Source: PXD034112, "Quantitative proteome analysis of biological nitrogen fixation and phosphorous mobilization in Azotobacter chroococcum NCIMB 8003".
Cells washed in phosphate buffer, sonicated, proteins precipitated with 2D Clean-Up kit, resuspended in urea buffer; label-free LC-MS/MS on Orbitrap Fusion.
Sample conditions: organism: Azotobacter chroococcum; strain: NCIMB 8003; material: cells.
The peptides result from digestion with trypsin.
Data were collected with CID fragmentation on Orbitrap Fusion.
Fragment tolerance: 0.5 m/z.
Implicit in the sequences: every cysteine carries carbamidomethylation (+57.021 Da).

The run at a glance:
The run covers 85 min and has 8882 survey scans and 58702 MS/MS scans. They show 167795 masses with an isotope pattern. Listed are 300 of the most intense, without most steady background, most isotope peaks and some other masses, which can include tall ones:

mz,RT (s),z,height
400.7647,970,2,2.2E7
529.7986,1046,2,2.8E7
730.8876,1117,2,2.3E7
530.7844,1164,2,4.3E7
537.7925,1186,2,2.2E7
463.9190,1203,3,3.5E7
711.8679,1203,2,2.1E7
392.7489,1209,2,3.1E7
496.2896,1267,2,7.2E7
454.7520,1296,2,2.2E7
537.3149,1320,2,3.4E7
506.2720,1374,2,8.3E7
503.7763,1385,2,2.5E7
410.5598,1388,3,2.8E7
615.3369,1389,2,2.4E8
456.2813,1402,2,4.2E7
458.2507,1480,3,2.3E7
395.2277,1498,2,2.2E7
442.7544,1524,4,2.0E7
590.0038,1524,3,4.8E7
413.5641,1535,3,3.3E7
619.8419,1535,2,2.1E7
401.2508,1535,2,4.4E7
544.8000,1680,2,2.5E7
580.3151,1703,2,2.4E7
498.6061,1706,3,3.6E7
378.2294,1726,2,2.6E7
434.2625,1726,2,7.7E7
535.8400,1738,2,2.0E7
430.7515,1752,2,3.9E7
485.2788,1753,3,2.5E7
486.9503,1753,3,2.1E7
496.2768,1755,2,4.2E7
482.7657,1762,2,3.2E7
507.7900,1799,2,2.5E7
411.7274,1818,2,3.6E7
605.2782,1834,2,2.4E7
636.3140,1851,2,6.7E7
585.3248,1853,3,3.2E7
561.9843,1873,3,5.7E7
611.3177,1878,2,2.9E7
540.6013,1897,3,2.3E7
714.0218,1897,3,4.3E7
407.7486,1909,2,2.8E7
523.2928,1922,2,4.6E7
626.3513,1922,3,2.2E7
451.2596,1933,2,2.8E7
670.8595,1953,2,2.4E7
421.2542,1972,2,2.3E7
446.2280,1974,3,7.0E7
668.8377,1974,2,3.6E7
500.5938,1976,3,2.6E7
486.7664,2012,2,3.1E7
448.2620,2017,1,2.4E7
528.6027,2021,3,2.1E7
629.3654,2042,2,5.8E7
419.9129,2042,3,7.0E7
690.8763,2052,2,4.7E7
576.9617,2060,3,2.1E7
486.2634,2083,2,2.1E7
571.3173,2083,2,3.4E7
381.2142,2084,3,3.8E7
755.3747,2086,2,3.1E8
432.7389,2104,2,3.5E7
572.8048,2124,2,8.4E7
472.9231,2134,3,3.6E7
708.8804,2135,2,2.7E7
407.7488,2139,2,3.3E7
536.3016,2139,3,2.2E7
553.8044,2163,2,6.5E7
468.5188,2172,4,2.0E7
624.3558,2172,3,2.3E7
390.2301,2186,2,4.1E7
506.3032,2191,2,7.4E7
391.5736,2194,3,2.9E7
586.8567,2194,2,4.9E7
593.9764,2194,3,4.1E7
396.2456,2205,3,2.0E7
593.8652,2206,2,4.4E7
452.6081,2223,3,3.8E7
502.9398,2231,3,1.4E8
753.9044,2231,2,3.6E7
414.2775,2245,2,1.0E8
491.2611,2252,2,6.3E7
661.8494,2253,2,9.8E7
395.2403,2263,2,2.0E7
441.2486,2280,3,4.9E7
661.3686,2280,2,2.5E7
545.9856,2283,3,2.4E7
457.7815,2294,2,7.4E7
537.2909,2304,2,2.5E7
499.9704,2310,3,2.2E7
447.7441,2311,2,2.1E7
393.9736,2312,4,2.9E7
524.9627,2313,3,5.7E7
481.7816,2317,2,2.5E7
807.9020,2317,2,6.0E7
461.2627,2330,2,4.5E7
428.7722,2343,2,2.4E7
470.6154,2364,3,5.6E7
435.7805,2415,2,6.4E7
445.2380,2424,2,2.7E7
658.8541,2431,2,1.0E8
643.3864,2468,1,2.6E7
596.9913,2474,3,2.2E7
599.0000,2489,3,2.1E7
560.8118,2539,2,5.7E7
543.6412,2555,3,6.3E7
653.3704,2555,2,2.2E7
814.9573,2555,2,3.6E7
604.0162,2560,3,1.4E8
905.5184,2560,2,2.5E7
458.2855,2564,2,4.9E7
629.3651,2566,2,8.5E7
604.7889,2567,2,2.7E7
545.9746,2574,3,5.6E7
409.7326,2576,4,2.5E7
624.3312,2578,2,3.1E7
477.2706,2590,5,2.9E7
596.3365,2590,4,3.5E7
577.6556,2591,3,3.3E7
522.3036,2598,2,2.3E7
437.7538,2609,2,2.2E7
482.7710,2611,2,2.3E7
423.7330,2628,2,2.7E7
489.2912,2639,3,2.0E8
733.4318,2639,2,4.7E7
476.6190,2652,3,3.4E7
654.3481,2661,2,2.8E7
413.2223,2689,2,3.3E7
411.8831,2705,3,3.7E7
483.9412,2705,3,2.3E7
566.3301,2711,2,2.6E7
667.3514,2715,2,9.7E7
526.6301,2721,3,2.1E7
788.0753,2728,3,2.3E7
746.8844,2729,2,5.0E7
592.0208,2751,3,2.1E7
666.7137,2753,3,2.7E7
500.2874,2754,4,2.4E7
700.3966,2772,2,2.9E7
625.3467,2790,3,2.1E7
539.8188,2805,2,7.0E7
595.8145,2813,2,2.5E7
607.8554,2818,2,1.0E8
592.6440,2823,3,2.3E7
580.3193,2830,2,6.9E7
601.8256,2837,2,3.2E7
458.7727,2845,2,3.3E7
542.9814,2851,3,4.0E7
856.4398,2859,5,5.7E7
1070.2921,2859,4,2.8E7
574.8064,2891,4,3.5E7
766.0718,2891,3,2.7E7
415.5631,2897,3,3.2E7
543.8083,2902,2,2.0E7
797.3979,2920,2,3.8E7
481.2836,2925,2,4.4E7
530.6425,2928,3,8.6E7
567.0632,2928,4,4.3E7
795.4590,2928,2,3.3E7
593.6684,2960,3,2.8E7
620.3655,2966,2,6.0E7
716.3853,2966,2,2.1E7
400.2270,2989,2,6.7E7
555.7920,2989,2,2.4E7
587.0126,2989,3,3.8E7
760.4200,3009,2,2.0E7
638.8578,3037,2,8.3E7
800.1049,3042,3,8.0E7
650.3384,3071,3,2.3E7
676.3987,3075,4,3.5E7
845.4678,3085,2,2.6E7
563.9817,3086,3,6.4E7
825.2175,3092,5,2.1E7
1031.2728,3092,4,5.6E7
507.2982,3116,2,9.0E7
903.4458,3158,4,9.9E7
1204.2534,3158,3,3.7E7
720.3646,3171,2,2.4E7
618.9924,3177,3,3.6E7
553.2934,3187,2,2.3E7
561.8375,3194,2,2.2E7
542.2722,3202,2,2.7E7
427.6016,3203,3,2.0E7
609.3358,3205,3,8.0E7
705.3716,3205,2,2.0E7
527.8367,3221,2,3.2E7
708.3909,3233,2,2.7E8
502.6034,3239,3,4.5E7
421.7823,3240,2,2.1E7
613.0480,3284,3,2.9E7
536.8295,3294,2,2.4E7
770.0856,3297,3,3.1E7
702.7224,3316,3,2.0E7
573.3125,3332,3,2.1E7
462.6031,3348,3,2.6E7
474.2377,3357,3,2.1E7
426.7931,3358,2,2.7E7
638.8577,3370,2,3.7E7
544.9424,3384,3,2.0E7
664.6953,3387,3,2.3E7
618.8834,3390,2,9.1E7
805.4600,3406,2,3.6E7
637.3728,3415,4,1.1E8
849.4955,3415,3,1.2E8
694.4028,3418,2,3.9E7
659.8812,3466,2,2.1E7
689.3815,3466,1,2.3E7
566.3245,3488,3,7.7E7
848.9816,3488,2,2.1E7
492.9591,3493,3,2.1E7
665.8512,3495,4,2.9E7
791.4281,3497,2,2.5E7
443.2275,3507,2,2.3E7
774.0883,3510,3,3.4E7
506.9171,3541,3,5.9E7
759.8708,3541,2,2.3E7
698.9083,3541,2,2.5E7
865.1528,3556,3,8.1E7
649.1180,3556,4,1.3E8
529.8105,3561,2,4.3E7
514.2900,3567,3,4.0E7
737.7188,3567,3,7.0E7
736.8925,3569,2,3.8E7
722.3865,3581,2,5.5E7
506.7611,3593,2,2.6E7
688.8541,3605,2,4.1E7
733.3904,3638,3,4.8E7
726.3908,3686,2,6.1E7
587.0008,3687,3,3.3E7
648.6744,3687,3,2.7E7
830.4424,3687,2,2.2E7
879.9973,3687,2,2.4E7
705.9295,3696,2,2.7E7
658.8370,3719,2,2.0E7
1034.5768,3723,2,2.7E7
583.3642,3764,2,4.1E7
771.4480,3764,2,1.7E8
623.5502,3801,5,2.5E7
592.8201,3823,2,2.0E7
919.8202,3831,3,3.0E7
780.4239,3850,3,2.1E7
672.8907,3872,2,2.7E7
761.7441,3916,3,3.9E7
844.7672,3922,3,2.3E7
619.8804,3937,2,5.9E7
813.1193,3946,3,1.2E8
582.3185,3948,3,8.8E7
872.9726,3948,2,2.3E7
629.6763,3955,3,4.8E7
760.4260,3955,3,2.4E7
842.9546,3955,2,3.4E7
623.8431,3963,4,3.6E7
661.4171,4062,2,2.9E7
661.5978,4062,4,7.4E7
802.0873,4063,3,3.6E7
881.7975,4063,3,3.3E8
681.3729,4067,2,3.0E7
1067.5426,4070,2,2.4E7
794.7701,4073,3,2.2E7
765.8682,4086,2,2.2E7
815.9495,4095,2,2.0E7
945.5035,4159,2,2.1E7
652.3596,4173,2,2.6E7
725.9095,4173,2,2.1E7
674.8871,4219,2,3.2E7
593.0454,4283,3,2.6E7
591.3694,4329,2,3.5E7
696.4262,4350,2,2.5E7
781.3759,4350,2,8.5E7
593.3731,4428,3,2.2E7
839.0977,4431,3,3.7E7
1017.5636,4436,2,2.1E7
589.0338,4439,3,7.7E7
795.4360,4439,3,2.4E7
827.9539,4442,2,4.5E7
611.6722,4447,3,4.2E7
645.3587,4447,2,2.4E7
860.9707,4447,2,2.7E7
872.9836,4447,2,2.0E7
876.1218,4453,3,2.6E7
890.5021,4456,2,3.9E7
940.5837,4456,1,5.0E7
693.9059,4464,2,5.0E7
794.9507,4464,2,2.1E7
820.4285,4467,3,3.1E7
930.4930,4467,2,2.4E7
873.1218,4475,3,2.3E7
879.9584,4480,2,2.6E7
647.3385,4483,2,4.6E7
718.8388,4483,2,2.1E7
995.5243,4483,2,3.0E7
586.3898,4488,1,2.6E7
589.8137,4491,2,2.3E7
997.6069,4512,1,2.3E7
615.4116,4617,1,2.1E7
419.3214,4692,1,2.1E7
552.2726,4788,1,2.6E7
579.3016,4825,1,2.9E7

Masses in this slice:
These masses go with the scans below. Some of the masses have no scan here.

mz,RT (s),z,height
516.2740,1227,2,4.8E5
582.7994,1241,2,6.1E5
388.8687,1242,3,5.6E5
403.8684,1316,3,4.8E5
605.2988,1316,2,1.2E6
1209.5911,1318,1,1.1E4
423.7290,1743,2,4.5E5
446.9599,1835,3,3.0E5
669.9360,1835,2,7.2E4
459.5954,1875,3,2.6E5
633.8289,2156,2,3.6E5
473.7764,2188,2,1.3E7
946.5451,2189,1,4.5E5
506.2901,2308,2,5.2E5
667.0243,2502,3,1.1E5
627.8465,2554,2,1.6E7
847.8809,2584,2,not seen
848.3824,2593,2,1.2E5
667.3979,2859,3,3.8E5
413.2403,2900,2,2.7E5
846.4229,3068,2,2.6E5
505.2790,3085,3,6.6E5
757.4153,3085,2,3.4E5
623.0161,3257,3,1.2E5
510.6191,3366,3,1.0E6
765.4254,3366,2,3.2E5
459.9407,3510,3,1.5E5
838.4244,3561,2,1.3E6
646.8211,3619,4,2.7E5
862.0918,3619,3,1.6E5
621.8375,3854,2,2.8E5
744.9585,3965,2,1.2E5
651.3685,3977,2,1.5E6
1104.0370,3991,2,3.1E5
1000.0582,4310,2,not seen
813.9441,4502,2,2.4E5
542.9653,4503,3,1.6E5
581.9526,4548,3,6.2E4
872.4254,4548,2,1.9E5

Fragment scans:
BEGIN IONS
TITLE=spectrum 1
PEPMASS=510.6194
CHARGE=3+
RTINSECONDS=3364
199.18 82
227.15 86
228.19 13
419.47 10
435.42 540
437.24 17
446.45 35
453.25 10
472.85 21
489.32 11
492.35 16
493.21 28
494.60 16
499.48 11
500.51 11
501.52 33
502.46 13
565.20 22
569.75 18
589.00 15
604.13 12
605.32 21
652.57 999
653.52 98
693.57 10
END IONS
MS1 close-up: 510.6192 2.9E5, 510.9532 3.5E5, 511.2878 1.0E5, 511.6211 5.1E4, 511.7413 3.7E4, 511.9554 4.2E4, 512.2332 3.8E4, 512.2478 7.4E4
Putative peptide: LLPERVEFWQGR, 0.90
Identified fragments:
652.57  y10++
435.42  y10+++
472.85  y11+++
227.15  b2
493.21  b8++
199.18  a2

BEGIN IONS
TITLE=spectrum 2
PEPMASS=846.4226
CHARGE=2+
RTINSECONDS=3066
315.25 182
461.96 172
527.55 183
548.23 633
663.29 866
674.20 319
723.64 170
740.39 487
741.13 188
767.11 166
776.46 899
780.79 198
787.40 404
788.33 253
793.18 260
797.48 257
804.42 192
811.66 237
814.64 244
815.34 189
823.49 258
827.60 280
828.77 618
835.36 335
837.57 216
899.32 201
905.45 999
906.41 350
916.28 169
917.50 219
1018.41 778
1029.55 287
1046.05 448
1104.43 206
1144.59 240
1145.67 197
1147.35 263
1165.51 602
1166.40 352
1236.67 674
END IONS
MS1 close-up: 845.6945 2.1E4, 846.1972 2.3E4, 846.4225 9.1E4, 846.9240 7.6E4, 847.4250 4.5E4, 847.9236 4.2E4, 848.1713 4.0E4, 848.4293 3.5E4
Putative peptide: ALDRAM(ox)IELDGTENK, 0.90
Identified fragments:
548.23  y5
663.29  y6
776.46  y7
905.45  y8
1018.41  y9
1165.51  y10
1236.67  y11
674.20  b6
787.40  b7
1029.55  b9
1144.59  b10
837.57  precursor-H2O++
788.33  b7 13C
906.41  y8 13C
1145.67  b10 13C
1166.40  y10 13C

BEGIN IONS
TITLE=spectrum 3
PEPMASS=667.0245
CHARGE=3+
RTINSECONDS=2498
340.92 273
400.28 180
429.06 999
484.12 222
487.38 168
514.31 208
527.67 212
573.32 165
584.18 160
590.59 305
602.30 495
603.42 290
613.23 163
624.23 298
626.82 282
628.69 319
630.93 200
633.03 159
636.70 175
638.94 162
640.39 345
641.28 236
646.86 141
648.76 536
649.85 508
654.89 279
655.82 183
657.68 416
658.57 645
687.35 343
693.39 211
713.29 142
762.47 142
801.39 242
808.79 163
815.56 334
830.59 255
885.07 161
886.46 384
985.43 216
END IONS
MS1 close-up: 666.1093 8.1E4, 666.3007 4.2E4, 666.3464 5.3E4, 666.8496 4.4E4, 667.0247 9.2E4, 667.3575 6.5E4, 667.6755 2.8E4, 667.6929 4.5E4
Putative peptide: DDSQRQAALQAQAEKLAR, 0.90
Identified fragments:
487.38  y4
687.35  y6
815.56  y7
886.46  y8
400.28  y11+++
885.07  y16++
590.59  y16+++
628.69  y17+++
602.30  b5
801.39  b7
985.43  b9
713.29  b6-NH3

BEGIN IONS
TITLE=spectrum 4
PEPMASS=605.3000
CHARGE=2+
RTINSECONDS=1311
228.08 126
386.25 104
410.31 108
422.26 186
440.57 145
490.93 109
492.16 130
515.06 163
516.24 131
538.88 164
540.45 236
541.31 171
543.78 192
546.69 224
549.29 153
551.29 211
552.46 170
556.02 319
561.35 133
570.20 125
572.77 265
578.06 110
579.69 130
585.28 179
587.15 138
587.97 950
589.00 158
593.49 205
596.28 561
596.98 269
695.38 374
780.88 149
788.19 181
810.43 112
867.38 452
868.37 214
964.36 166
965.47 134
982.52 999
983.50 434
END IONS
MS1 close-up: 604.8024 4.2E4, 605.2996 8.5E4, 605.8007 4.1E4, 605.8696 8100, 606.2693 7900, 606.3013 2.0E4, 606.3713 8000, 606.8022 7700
Putative peptide: VQDGDSADKFK, 0.99
Identified fragments:
422.26  y3
695.38  y6
810.43  y7
867.38  y8
982.52  y9
556.02  y10++
228.08  b2
515.06  b5
788.19  b8
964.36  y9-H2O
585.28  b6-NH3
596.28  precursor-H2O++
868.37  y8 13C
983.50  y9 13C

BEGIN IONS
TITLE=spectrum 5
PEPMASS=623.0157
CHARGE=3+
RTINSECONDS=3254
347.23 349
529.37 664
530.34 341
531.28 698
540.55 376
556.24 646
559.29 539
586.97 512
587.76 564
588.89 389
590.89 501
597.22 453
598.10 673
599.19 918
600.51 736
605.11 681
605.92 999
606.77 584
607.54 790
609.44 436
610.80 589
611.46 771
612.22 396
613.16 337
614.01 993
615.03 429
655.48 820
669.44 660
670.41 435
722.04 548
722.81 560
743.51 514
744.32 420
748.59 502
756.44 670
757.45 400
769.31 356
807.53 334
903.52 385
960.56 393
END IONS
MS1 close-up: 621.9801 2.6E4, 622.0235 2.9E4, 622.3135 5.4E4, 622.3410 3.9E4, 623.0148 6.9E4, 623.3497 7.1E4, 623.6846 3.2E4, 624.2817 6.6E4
Putative peptide: SSPHNAVLTGFTPVQLAK, 0.90
Identified fragments:
756.44  y7
903.52  y8
960.56  y9
531.28  y10++
587.76  y11++
556.24  b11++
655.48  y6 or b13++
757.45  y7 13C

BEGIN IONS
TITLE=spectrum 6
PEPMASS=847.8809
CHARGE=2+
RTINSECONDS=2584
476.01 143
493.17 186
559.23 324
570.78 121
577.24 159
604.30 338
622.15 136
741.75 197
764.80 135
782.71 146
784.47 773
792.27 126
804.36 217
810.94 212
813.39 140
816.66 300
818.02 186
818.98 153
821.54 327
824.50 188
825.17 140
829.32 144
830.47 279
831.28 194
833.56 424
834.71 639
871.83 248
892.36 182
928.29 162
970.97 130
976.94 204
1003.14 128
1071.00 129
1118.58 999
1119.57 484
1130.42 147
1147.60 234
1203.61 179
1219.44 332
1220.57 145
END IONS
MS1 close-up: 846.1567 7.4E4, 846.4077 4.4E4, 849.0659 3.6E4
Putative peptide: GFAAETPEQAAEACDK, 0.90
Identified fragments:
493.17  y4
622.15  y5
892.36  y8
1118.58  y10
1219.44  y11
577.24  b6
559.23  b6-H2O
1119.57  y10 13C
1220.57  y11 13C

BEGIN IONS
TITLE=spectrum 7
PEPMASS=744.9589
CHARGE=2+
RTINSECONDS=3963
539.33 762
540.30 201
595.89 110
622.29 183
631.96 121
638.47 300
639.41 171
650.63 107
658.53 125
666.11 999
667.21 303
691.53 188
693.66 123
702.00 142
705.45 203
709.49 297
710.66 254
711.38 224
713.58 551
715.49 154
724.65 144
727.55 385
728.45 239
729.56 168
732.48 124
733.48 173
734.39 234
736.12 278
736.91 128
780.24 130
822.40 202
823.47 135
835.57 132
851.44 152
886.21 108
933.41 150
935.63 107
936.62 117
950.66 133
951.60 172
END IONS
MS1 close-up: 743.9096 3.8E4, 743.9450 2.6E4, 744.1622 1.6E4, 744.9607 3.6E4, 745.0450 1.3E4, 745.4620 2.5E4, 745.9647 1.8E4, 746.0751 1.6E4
Putative peptide: SAPGQLILAVPVAPR, 0.90
Identified fragments:
539.33  y5
638.47  y6
709.49  y7
822.40  y8
935.63  y9
666.11  y13++
851.44  b9
950.66  b10
736.12  precursor-H2O++
540.30  y5 13C
823.47  y8 13C

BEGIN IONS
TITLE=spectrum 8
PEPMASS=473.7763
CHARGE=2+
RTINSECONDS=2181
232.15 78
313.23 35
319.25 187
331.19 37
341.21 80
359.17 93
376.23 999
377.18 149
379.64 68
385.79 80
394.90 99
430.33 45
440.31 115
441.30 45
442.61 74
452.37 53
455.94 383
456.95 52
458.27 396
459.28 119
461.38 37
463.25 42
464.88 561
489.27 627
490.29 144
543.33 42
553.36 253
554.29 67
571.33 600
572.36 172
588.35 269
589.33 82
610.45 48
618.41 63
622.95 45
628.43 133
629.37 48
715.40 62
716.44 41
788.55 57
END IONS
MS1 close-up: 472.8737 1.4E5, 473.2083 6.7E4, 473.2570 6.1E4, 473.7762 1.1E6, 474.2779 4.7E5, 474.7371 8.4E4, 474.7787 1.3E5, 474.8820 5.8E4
Putative peptide: GTSLVLGSGR, 0.99
Identified fragments:
232.15  y2
319.25  y3
376.23  y4
489.27  y5
588.35  y6
788.55  y8
394.90  y8++
359.17  b4
458.27  b5
571.33  b6
628.43  b7
715.40  b8
385.79  y8-H2O++
341.21  b4-H2O
440.31  b5-H2O
553.36  b6-H2O
610.45  b7-H2O
331.19  a4
430.33  a5
543.33  a6
464.88  precursor-H2O++
377.18  y4 13C
441.30  b5-H2O 13C
459.28  b5 13C
490.29  y5 13C
554.29  b6-H2O 13C
572.36  b6 13C
589.33  y6 13C
629.37  b7 13C

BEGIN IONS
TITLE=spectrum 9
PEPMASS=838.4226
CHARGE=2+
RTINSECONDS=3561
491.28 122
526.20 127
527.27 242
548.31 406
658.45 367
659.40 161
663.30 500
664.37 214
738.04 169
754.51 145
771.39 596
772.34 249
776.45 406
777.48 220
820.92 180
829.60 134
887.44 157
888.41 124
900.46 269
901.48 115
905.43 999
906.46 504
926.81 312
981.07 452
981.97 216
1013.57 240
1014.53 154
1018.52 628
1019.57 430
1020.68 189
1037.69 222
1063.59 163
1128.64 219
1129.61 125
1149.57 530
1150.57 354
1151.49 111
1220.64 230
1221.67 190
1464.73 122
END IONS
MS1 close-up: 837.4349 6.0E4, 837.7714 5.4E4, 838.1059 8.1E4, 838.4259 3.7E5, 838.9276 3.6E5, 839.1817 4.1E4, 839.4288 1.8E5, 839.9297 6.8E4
Compared with scan 2, the neutral mass is about 16.00 Da lighter. The peaks in common include scan 2's y5, y6, y7, y8 and y9. Shifted by that mass: scan 2's b6 to 658.45, b7 to 771.39, b9 to 1013.57, b10 to 1128.64, y10 to 1149.57.
Putative peptide: ALDRAMIELDGTENK, 0.90
Identified fragments:
491.28  y4
548.31  y5
663.30  y6
776.45  y7
905.43  y8
1018.52  y9
1149.57  y10
1220.64  y11
527.27  b5
658.45  b6
771.39  b7
900.46  b8
1013.57  b9
1128.64  b10
887.44  y8-H2O
754.51  b7-NH3
829.60  precursor-H2O++
659.40  b6 13C
664.37  y6 13C
772.34  b7 13C
777.48  y7 13C
901.48  b8 13C
906.46  y8 13C
1014.53  b9 13C
1019.57  y9 13C
1129.61  b10 13C
1150.57  y10 13C
1221.67  y11 13C

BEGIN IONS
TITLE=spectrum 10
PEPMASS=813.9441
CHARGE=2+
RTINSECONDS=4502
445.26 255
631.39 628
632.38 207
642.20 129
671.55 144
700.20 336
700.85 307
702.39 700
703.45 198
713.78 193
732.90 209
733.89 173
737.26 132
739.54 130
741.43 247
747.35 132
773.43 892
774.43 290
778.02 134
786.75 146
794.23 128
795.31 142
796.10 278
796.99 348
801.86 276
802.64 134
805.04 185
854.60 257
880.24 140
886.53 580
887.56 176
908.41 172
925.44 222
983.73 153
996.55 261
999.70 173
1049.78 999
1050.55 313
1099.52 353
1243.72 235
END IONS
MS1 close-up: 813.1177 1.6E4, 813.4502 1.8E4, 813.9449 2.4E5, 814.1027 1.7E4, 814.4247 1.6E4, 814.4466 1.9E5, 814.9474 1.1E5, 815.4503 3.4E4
Putative peptide: VNGIDELIAAWQAAR, 0.99
Identified fragments:
445.26  y4
631.39  y5
702.39  y6
773.43  y7
886.53  y8
999.70  y9
1243.72  y11
741.43  b7
854.60  b8
925.44  b9
996.55  b10
908.41  b9-NH3
805.04  precursor-H2O++
632.38  y5 13C
703.45  y6 13C
774.43  y7 13C
887.56  y8 13C

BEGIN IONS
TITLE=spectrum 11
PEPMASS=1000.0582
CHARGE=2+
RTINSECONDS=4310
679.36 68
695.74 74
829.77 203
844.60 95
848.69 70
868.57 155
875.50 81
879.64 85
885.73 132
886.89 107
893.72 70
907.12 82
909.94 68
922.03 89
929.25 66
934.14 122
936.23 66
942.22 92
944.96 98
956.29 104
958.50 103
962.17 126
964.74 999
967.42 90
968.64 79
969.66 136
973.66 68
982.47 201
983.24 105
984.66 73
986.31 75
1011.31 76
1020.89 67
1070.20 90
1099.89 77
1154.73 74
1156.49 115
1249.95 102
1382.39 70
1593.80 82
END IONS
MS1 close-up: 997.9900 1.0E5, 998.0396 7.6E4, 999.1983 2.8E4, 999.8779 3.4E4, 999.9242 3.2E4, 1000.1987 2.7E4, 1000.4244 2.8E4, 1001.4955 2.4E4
Putative peptide: not identified

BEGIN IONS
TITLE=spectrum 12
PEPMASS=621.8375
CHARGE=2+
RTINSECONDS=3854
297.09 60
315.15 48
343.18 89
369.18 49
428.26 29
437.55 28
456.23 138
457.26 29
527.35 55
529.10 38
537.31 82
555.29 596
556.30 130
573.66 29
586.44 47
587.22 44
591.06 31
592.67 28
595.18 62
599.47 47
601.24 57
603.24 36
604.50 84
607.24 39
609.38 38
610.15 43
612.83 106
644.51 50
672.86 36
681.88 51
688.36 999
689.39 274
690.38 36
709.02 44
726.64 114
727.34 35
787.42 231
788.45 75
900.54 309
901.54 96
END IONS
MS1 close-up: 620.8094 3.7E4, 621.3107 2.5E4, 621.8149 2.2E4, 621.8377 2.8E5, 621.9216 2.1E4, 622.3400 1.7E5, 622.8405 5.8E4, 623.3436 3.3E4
Putative peptide: ADGVLVPLDMGR, 0.99
Identified fragments:
688.36  y6
787.42  y7
900.54  y8
586.44  y11++
343.18  b4
456.23  b5
555.29  b6
537.31  b6-H2O
315.15  a4
428.26  a5
527.35  a6
612.83  precursor-H2O++
457.26  b5 13C
556.30  b6 13C
689.39  y6 13C
788.45  y7 13C
901.54  y8 13C

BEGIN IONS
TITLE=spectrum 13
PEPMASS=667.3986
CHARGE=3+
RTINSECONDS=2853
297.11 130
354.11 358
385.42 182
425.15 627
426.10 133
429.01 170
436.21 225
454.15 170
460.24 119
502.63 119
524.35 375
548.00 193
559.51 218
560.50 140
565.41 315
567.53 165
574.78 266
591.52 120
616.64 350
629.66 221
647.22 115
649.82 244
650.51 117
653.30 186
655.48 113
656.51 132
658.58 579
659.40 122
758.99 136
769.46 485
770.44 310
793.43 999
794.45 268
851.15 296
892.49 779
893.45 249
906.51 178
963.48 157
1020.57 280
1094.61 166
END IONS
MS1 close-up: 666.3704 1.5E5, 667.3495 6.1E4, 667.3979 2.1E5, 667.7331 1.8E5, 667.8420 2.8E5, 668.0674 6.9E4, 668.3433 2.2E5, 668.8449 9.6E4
Putative peptide: VEKKPPQVPDIPIVSPTR, 0.90
Identified fragments:
460.24  y4
559.51  y5
769.46  y7
385.42  y7++
1094.61  y10
548.00  y10++
591.52  y16+++
906.51  b8
454.15  b8++
502.63  b9++
616.64  b11++
655.48  y6-NH3
565.41  b5-NH3
770.44  y7 13C

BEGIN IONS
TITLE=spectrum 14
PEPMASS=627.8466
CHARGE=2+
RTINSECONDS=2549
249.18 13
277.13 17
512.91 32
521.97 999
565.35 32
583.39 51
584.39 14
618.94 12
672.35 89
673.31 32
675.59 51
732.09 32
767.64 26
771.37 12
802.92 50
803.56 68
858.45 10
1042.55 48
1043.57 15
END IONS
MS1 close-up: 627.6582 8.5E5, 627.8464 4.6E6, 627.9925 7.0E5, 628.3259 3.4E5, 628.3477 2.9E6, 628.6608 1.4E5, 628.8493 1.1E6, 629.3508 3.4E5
Putative peptide: VLPSSVPVEGDR, 0.90
Identified fragments:
672.35  y6
771.37  y7
858.45  y8
1042.55  y10
521.97  y10++
583.39  b6
512.91  y10-H2O++
565.35  b6-H2O
584.39  b6 13C
673.31  y6 13C
1043.57  y10 13C

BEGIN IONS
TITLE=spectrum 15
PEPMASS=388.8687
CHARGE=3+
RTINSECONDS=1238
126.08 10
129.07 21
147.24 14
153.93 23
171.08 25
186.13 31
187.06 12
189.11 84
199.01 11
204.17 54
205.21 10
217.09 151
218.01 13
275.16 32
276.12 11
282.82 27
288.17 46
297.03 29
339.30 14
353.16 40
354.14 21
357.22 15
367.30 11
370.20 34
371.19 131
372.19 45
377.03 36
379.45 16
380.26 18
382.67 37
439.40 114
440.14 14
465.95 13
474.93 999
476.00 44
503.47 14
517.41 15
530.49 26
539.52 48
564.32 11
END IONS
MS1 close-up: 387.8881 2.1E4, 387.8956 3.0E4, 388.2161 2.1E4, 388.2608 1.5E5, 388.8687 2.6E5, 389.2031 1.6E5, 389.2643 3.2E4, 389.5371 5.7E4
Putative peptide: SEALSIHHDR, 0.99
Identified fragments:
282.82  y4++
382.67  y6++
439.40  y7++
474.93  y8++
539.52  y9++
217.09  b2
288.17  b3
189.11  a2

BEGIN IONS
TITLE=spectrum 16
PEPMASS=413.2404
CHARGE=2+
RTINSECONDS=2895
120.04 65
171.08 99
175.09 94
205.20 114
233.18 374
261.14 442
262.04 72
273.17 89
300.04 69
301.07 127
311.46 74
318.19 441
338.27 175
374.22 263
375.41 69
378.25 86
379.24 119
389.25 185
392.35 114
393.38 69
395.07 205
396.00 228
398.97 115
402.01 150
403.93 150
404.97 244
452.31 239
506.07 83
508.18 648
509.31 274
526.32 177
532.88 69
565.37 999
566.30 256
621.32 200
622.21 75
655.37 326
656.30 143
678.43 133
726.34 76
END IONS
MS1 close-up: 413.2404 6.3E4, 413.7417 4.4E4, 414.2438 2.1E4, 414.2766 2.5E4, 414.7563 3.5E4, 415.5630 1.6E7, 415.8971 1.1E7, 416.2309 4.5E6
Putative peptide: FGLVAYR, 0.80
Identified fragments:
175.09  y1
338.27  y2
508.18  y4
621.32  y5
311.46  y5++
678.43  y6
205.20  b2
318.19  b3
300.04  b3-H2O
509.31  y4 13C
622.21  y5 13C

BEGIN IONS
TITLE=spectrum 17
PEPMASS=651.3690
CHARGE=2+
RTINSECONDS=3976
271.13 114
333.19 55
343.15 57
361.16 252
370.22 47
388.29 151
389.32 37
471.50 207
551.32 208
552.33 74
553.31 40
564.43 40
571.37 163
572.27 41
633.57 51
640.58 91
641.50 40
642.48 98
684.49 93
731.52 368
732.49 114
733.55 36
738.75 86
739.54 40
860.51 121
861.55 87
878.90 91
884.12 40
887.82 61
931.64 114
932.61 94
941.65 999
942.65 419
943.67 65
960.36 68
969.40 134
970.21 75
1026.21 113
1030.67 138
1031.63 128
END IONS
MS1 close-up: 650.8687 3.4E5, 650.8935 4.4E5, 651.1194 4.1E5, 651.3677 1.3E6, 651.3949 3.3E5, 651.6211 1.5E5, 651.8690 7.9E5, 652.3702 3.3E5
Putative peptide: SSGEPIPNLLFK, 0.90
Identified fragments:
731.52  y6
941.65  y8
471.50  y8++
564.43  y10++
361.16  b4
571.37  b6
343.15  b4-H2O
333.19  a4
642.48  precursor-H2O++
572.27  b6 13C
732.49  y6 13C
942.65  y8 13C

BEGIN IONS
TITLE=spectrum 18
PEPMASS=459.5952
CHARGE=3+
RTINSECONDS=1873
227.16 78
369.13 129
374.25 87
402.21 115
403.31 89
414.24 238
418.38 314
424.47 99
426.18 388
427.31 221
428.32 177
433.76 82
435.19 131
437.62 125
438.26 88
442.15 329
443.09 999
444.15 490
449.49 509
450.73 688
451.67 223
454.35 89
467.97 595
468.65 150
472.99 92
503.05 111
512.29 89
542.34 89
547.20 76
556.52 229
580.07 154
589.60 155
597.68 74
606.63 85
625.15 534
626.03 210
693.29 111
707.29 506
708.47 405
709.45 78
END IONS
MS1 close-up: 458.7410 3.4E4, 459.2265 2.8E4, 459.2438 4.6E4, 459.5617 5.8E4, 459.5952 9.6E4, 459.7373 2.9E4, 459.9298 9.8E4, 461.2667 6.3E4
Putative peptide: KAGADVKGFEGLGK, 0.90
Identified fragments:
374.25  y4
707.29  y7
418.38  y8++
467.97  y9++
589.60  y12++
625.15  y13++
443.09  b5
542.34  b6
437.62  b9++

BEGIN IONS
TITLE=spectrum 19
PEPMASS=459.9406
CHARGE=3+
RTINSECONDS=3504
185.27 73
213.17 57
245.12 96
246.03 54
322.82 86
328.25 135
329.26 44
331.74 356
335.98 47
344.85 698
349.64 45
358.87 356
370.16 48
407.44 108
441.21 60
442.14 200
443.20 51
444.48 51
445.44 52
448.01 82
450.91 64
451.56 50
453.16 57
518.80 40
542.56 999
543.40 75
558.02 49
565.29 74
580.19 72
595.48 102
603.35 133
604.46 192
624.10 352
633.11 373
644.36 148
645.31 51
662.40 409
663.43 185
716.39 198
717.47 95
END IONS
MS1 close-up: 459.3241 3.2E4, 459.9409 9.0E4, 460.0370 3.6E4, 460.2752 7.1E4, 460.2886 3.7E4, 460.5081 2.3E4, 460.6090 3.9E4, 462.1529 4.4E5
Putative peptide: LGFRELPTFAVK, 0.99
Identified fragments:
565.29  y5
662.40  y6
331.74  y6++
604.46  y10++
633.11  y11++
603.35  b5
716.39  b6
358.87  b6++
407.44  b7++
644.36  y6-H2O
322.82  y6-H2O++
595.48  y10-H2O++
645.31  y6-H2O 13C
663.43  y6 13C
717.47  b6 13C

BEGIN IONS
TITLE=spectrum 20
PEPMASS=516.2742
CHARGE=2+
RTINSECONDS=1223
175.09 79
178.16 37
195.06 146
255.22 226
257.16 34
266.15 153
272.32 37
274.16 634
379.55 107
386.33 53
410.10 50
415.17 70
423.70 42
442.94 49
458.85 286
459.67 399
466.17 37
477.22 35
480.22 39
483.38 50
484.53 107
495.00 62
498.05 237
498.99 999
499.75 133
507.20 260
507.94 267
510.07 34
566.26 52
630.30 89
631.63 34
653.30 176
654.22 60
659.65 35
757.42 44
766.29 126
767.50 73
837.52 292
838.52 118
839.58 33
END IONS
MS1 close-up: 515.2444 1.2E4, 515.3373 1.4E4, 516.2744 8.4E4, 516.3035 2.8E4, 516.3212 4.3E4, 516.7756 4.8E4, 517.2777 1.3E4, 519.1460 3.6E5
Putative peptide: GHALSAGYQK, 0.99
Identified fragments:
653.30  y6
766.29  y7
837.52  y8
195.06  b2
266.15  b3
466.17  b5
757.42  b8
257.16  y2-H2O
477.22  y4-H2O
507.20  precursor-H2O++
654.22  y6 13C
838.52  y8 13C

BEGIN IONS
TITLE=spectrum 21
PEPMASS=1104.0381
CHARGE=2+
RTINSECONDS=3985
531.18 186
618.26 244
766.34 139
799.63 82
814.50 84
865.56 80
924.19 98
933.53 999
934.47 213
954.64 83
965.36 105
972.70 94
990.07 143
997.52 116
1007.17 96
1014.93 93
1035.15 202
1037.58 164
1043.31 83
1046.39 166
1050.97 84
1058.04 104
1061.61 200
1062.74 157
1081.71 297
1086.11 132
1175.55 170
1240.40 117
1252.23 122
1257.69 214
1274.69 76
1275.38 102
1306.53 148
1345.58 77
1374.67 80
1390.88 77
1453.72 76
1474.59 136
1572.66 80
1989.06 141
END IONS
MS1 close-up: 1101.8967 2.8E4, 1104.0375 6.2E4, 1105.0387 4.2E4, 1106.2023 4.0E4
Putative peptide: EQITNFEGLNGAPAFSPDGSR, 0.90
Identified fragments:
531.18  y5
618.26  y6
933.53  y9
1061.61  y11
1175.55  y12
1345.58  y14
1474.59  y15
1274.69  b12
1257.69  b12-NH3
1572.66  b15-NH3
934.47  y9 13C
1062.74  y11 13C

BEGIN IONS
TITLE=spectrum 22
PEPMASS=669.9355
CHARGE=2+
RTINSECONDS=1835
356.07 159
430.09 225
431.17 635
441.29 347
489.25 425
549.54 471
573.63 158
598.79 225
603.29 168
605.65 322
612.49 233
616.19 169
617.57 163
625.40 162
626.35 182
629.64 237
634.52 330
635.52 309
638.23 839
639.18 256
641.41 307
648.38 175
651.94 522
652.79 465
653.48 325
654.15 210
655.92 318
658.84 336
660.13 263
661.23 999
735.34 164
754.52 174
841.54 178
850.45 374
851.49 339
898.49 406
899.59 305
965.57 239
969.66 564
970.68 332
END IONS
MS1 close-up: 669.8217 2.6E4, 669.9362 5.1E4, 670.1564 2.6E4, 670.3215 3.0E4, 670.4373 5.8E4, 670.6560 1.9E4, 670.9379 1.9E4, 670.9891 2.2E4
Putative peptide: AAVKAGSPLGLKVK, 0.99
Identified fragments:
754.52  y7
841.54  y8
898.49  y9
969.66  y10
549.54  y11++
634.52  y13++
441.29  b5
965.57  b11
661.23  precursor-H2O++
970.68  y10 13C

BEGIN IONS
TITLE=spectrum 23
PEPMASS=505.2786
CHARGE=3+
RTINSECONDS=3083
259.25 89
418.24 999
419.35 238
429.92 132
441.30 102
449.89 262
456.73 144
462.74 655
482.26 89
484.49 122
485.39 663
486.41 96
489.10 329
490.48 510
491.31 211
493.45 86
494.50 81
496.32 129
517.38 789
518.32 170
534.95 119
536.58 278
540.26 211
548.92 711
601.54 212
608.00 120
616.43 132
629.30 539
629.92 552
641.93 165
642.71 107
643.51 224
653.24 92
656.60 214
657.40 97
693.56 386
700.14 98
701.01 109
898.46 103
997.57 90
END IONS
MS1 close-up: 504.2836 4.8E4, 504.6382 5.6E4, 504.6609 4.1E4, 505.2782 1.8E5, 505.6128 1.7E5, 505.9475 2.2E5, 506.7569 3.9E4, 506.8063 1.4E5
Putative peptide: GAQWNVNKVVWGR, 0.99
Identified fragments:
418.24  y3
517.38  y4
259.25  y4++
616.43  y5
429.92  y7++
536.58  y9++
629.30  y10++
693.56  y11++
462.74  y11+++
898.46  b8
449.89  b8++
997.57  b9
548.92  b10++
641.93  b11++
490.48  b9-H2O++
419.35  y3 13C
518.32  y4 13C

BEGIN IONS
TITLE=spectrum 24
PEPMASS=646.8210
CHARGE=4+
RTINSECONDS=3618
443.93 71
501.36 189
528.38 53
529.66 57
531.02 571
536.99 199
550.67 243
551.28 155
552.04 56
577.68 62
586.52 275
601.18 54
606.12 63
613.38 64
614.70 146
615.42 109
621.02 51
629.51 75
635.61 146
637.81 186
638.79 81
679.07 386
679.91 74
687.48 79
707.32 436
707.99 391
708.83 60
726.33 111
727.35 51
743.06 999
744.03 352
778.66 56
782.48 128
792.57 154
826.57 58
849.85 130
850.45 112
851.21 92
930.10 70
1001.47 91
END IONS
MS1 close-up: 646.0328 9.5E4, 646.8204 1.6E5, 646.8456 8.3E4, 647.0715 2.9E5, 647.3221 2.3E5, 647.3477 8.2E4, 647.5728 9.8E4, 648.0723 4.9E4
Putative peptide: IHYAQLCDVAGPRPDDMDEILR, 0.90
Identified fragments:
679.07  y11++
707.32  y12++
743.06  y13++
792.57  y14++
849.85  y15++
930.10  y16++
613.38  b5
726.33  b6
443.93  b7++
1001.47  b8
501.36  b8++
550.67  b9++
586.52  b10++
727.35  b6 13C

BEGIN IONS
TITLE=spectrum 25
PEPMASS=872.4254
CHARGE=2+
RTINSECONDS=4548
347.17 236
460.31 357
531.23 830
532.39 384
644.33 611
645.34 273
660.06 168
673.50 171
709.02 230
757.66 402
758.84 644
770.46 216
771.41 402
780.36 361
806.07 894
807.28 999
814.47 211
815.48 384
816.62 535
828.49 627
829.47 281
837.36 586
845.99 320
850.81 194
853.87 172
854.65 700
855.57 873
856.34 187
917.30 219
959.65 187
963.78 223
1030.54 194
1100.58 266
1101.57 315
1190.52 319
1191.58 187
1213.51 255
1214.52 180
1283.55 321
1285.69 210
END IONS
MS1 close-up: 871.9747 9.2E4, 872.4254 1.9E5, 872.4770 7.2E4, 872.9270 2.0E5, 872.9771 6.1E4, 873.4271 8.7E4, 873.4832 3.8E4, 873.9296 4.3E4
Putative peptide: DFYQCAMALLALGDR, 0.99
Identified fragments:
347.17  y3
460.31  y4
531.23  y5
644.33  y6
757.66  y7
828.49  y8
959.65  y9
1030.54  y10
1190.52  y11
660.06  y12++
1100.58  b9
1213.51  b10
532.39  y5 13C
645.34  y6 13C
829.47  y8 13C
1191.58  y11 13C
1214.52  b10 13C

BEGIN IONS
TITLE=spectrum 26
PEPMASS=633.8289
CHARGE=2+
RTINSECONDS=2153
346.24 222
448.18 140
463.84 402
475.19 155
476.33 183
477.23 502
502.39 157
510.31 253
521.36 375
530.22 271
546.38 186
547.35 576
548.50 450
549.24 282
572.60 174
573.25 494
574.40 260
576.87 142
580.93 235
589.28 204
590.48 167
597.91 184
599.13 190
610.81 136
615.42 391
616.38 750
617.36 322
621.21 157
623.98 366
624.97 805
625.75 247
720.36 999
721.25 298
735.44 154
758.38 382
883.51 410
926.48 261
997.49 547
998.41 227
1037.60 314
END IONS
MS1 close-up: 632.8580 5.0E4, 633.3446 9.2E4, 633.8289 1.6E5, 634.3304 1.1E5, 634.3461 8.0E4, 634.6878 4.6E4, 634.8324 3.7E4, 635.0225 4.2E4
Putative peptide: GLVNYSSAEAQK, 0.99
Identified fragments:
346.24  y3
475.19  y4
546.38  y5
720.36  y7
883.51  y8
997.49  y9
547.35  b5
530.22  b5-NH3
616.38  b6-H2O
624.97  precursor-H2O++
617.36  b6-H2O 13C
721.25  y7 13C
998.41  y9 13C

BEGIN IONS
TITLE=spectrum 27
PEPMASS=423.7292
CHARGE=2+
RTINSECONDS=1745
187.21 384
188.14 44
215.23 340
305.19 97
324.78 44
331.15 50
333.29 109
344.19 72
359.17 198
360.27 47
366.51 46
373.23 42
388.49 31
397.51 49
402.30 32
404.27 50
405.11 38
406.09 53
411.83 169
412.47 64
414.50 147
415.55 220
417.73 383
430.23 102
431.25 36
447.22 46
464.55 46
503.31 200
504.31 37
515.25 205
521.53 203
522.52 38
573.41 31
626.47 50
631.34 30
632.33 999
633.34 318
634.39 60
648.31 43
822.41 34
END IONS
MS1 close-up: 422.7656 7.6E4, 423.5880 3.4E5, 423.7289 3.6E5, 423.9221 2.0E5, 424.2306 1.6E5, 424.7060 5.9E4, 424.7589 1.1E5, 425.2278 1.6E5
Putative peptide: TLEVCPK, 0.60
Identified fragments:
404.27  y3
503.31  y4
632.33  y5
373.23  y6++
215.23  b2
344.19  b3
187.21  a2
504.31  y4 13C
633.34  y5 13C

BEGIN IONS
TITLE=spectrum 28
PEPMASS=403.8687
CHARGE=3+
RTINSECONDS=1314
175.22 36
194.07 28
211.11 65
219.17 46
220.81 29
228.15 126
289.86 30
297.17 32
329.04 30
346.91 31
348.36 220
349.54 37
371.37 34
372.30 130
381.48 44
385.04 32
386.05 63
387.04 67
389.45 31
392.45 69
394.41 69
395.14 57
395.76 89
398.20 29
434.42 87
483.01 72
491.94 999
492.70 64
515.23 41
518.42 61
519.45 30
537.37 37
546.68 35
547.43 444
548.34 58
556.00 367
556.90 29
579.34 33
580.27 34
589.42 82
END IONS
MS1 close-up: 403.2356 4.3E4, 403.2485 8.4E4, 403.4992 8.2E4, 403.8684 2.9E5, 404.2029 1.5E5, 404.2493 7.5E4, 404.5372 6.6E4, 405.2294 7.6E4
The same neutral mass as scan 4, in a different charge state and at about the same time. Recurring here: that scan's b2, b5 and y10++.
Putative peptide: VQDGDSADKFK, 0.99
Identified fragments:
537.37  y4
348.36  y6++
434.42  y8++
491.94  y9++
556.00  y10++
228.15  b2
515.23  b5
372.30  a4

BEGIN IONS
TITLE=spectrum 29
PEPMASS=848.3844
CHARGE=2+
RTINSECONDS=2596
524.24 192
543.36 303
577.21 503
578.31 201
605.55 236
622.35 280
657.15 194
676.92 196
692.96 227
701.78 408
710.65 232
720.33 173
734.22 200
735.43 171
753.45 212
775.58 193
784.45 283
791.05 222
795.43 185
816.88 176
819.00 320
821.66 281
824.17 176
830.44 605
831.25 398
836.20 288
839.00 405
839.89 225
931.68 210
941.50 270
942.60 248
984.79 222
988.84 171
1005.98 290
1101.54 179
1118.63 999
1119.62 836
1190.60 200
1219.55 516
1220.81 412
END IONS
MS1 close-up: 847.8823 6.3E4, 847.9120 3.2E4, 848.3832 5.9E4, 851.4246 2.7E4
Putative peptide: GFAAETPEQAAEACDK at M+1, 0.75
Identified fragments:
622.35  y5
1118.63  y10
1219.55  y11
710.65  y13++
577.21  b6
1101.54  y10-NH3
839.00  precursor-H2O++
578.31  b6 13C
1119.62  y10 13C

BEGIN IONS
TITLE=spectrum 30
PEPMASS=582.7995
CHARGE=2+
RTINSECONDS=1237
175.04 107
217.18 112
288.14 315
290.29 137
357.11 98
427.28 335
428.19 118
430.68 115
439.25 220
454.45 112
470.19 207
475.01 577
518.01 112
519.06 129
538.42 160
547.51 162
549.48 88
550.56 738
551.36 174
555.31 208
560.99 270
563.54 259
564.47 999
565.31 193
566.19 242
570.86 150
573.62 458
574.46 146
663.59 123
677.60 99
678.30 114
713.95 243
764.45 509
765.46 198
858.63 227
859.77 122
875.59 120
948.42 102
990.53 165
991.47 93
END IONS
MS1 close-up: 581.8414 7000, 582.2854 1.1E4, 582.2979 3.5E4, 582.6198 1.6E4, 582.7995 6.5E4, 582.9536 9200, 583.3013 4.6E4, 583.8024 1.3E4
The same neutral mass as scan 15, in a different charge state and at about the same time. The peaks in common include that scan's b2, b3, y7++ and y8++.
Putative peptide: SEALSIHHDR, 0.99
Identified fragments:
175.04  y1
290.29  y2
427.28  y3
564.47  y4
764.45  y6
439.25  y7++
948.42  y8
475.01  y8++
217.18  b2
288.14  b3
875.59  b8
990.53  b9
470.19  b5-H2O
573.62  precursor-H2O++
428.19  y3 13C
565.31  y4 13C
765.46  y6 13C
991.47  b9 13C

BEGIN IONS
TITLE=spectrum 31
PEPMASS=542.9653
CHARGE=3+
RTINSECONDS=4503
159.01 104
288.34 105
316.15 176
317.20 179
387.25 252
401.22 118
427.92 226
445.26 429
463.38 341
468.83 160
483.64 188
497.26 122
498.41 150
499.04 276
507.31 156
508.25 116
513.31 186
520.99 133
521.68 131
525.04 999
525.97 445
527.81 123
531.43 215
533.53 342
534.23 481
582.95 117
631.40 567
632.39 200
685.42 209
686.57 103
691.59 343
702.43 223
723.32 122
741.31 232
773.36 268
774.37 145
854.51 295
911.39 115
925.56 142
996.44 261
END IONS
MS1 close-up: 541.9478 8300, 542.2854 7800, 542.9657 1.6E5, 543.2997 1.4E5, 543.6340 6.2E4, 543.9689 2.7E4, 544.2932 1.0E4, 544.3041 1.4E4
The same neutral mass as scan 10, at another charge and at about the same time. Recurring here: scan 10's b7, b8, b9, b10, y4, y5, y6 and y7.
Putative peptide: VNGIDELIAAWQAAR, 0.99
Identified fragments:
317.20  y3
445.26  y4
631.40  y5
316.15  y5++
702.43  y6
773.36  y7
387.25  y7++
741.31  b7
854.51  b8
427.92  b8++
925.56  b9
463.38  b9++
996.44  b10
691.59  b13++
685.42  y6-NH3
582.95  b11-H2O++
499.04  b10++ or b5
159.01  immonium W
632.39  y5 13C
686.57  y6-NH3 13C
774.37  y7 13C

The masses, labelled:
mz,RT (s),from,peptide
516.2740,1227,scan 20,GHALSAGYQK
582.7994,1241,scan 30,SEALSIHHDR
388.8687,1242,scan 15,SEALSIHHDR
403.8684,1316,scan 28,VQDGDSADKFK
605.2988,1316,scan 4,VQDGDSADKFK
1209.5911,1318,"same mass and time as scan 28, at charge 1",VQDGDSADKFK
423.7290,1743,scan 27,TLEVCPK (uncertain)
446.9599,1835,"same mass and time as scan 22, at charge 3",AAVKAGSPLGLKVK
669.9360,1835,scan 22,AAVKAGSPLGLKVK
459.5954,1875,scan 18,KAGADVKGFEGLGK
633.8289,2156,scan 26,GLVNYSSAEAQK
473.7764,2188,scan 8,GTSLVLGSGR
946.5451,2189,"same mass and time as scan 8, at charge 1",GTSLVLGSGR
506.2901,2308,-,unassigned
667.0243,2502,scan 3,DDSQRQAALQAQAEKLAR
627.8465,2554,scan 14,VLPSSVPVEGDR
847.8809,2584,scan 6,GFAAETPEQAAEACDK
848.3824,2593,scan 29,GFAAETPEQAAEACDK at M+1 (uncertain)
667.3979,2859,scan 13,VEKKPPQVPDIPIVSPTR
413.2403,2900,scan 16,FGLVAYR (uncertain)
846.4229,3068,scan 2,ALDRAM(ox)IELDGTENK
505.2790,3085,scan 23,GAQWNVNKVVWGR
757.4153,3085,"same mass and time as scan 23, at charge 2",GAQWNVNKVVWGR
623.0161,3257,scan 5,SSPHNAVLTGFTPVQLAK
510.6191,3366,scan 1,LLPERVEFWQGR
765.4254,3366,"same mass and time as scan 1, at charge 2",LLPERVEFWQGR
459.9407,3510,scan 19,LGFRELPTFAVK
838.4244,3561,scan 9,ALDRAMIELDGTENK
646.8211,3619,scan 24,IHYAQLCDVAGPRPDDMDEILR
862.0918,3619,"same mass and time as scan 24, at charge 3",IHYAQLCDVAGPRPDDMDEILR
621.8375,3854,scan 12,ADGVLVPLDMGR
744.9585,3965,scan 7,SAPGQLILAVPVAPR
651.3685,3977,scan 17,SSGEPIPNLLFK
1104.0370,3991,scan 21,EQITNFEGLNGAPAFSPDGSR
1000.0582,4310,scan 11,unassigned
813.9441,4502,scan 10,VNGIDELIAAWQAAR
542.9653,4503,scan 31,VNGIDELIAAWQAAR
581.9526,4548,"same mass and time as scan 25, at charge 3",DFYQCAMALLALGDR
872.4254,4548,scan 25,DFYQCAMALLALGDR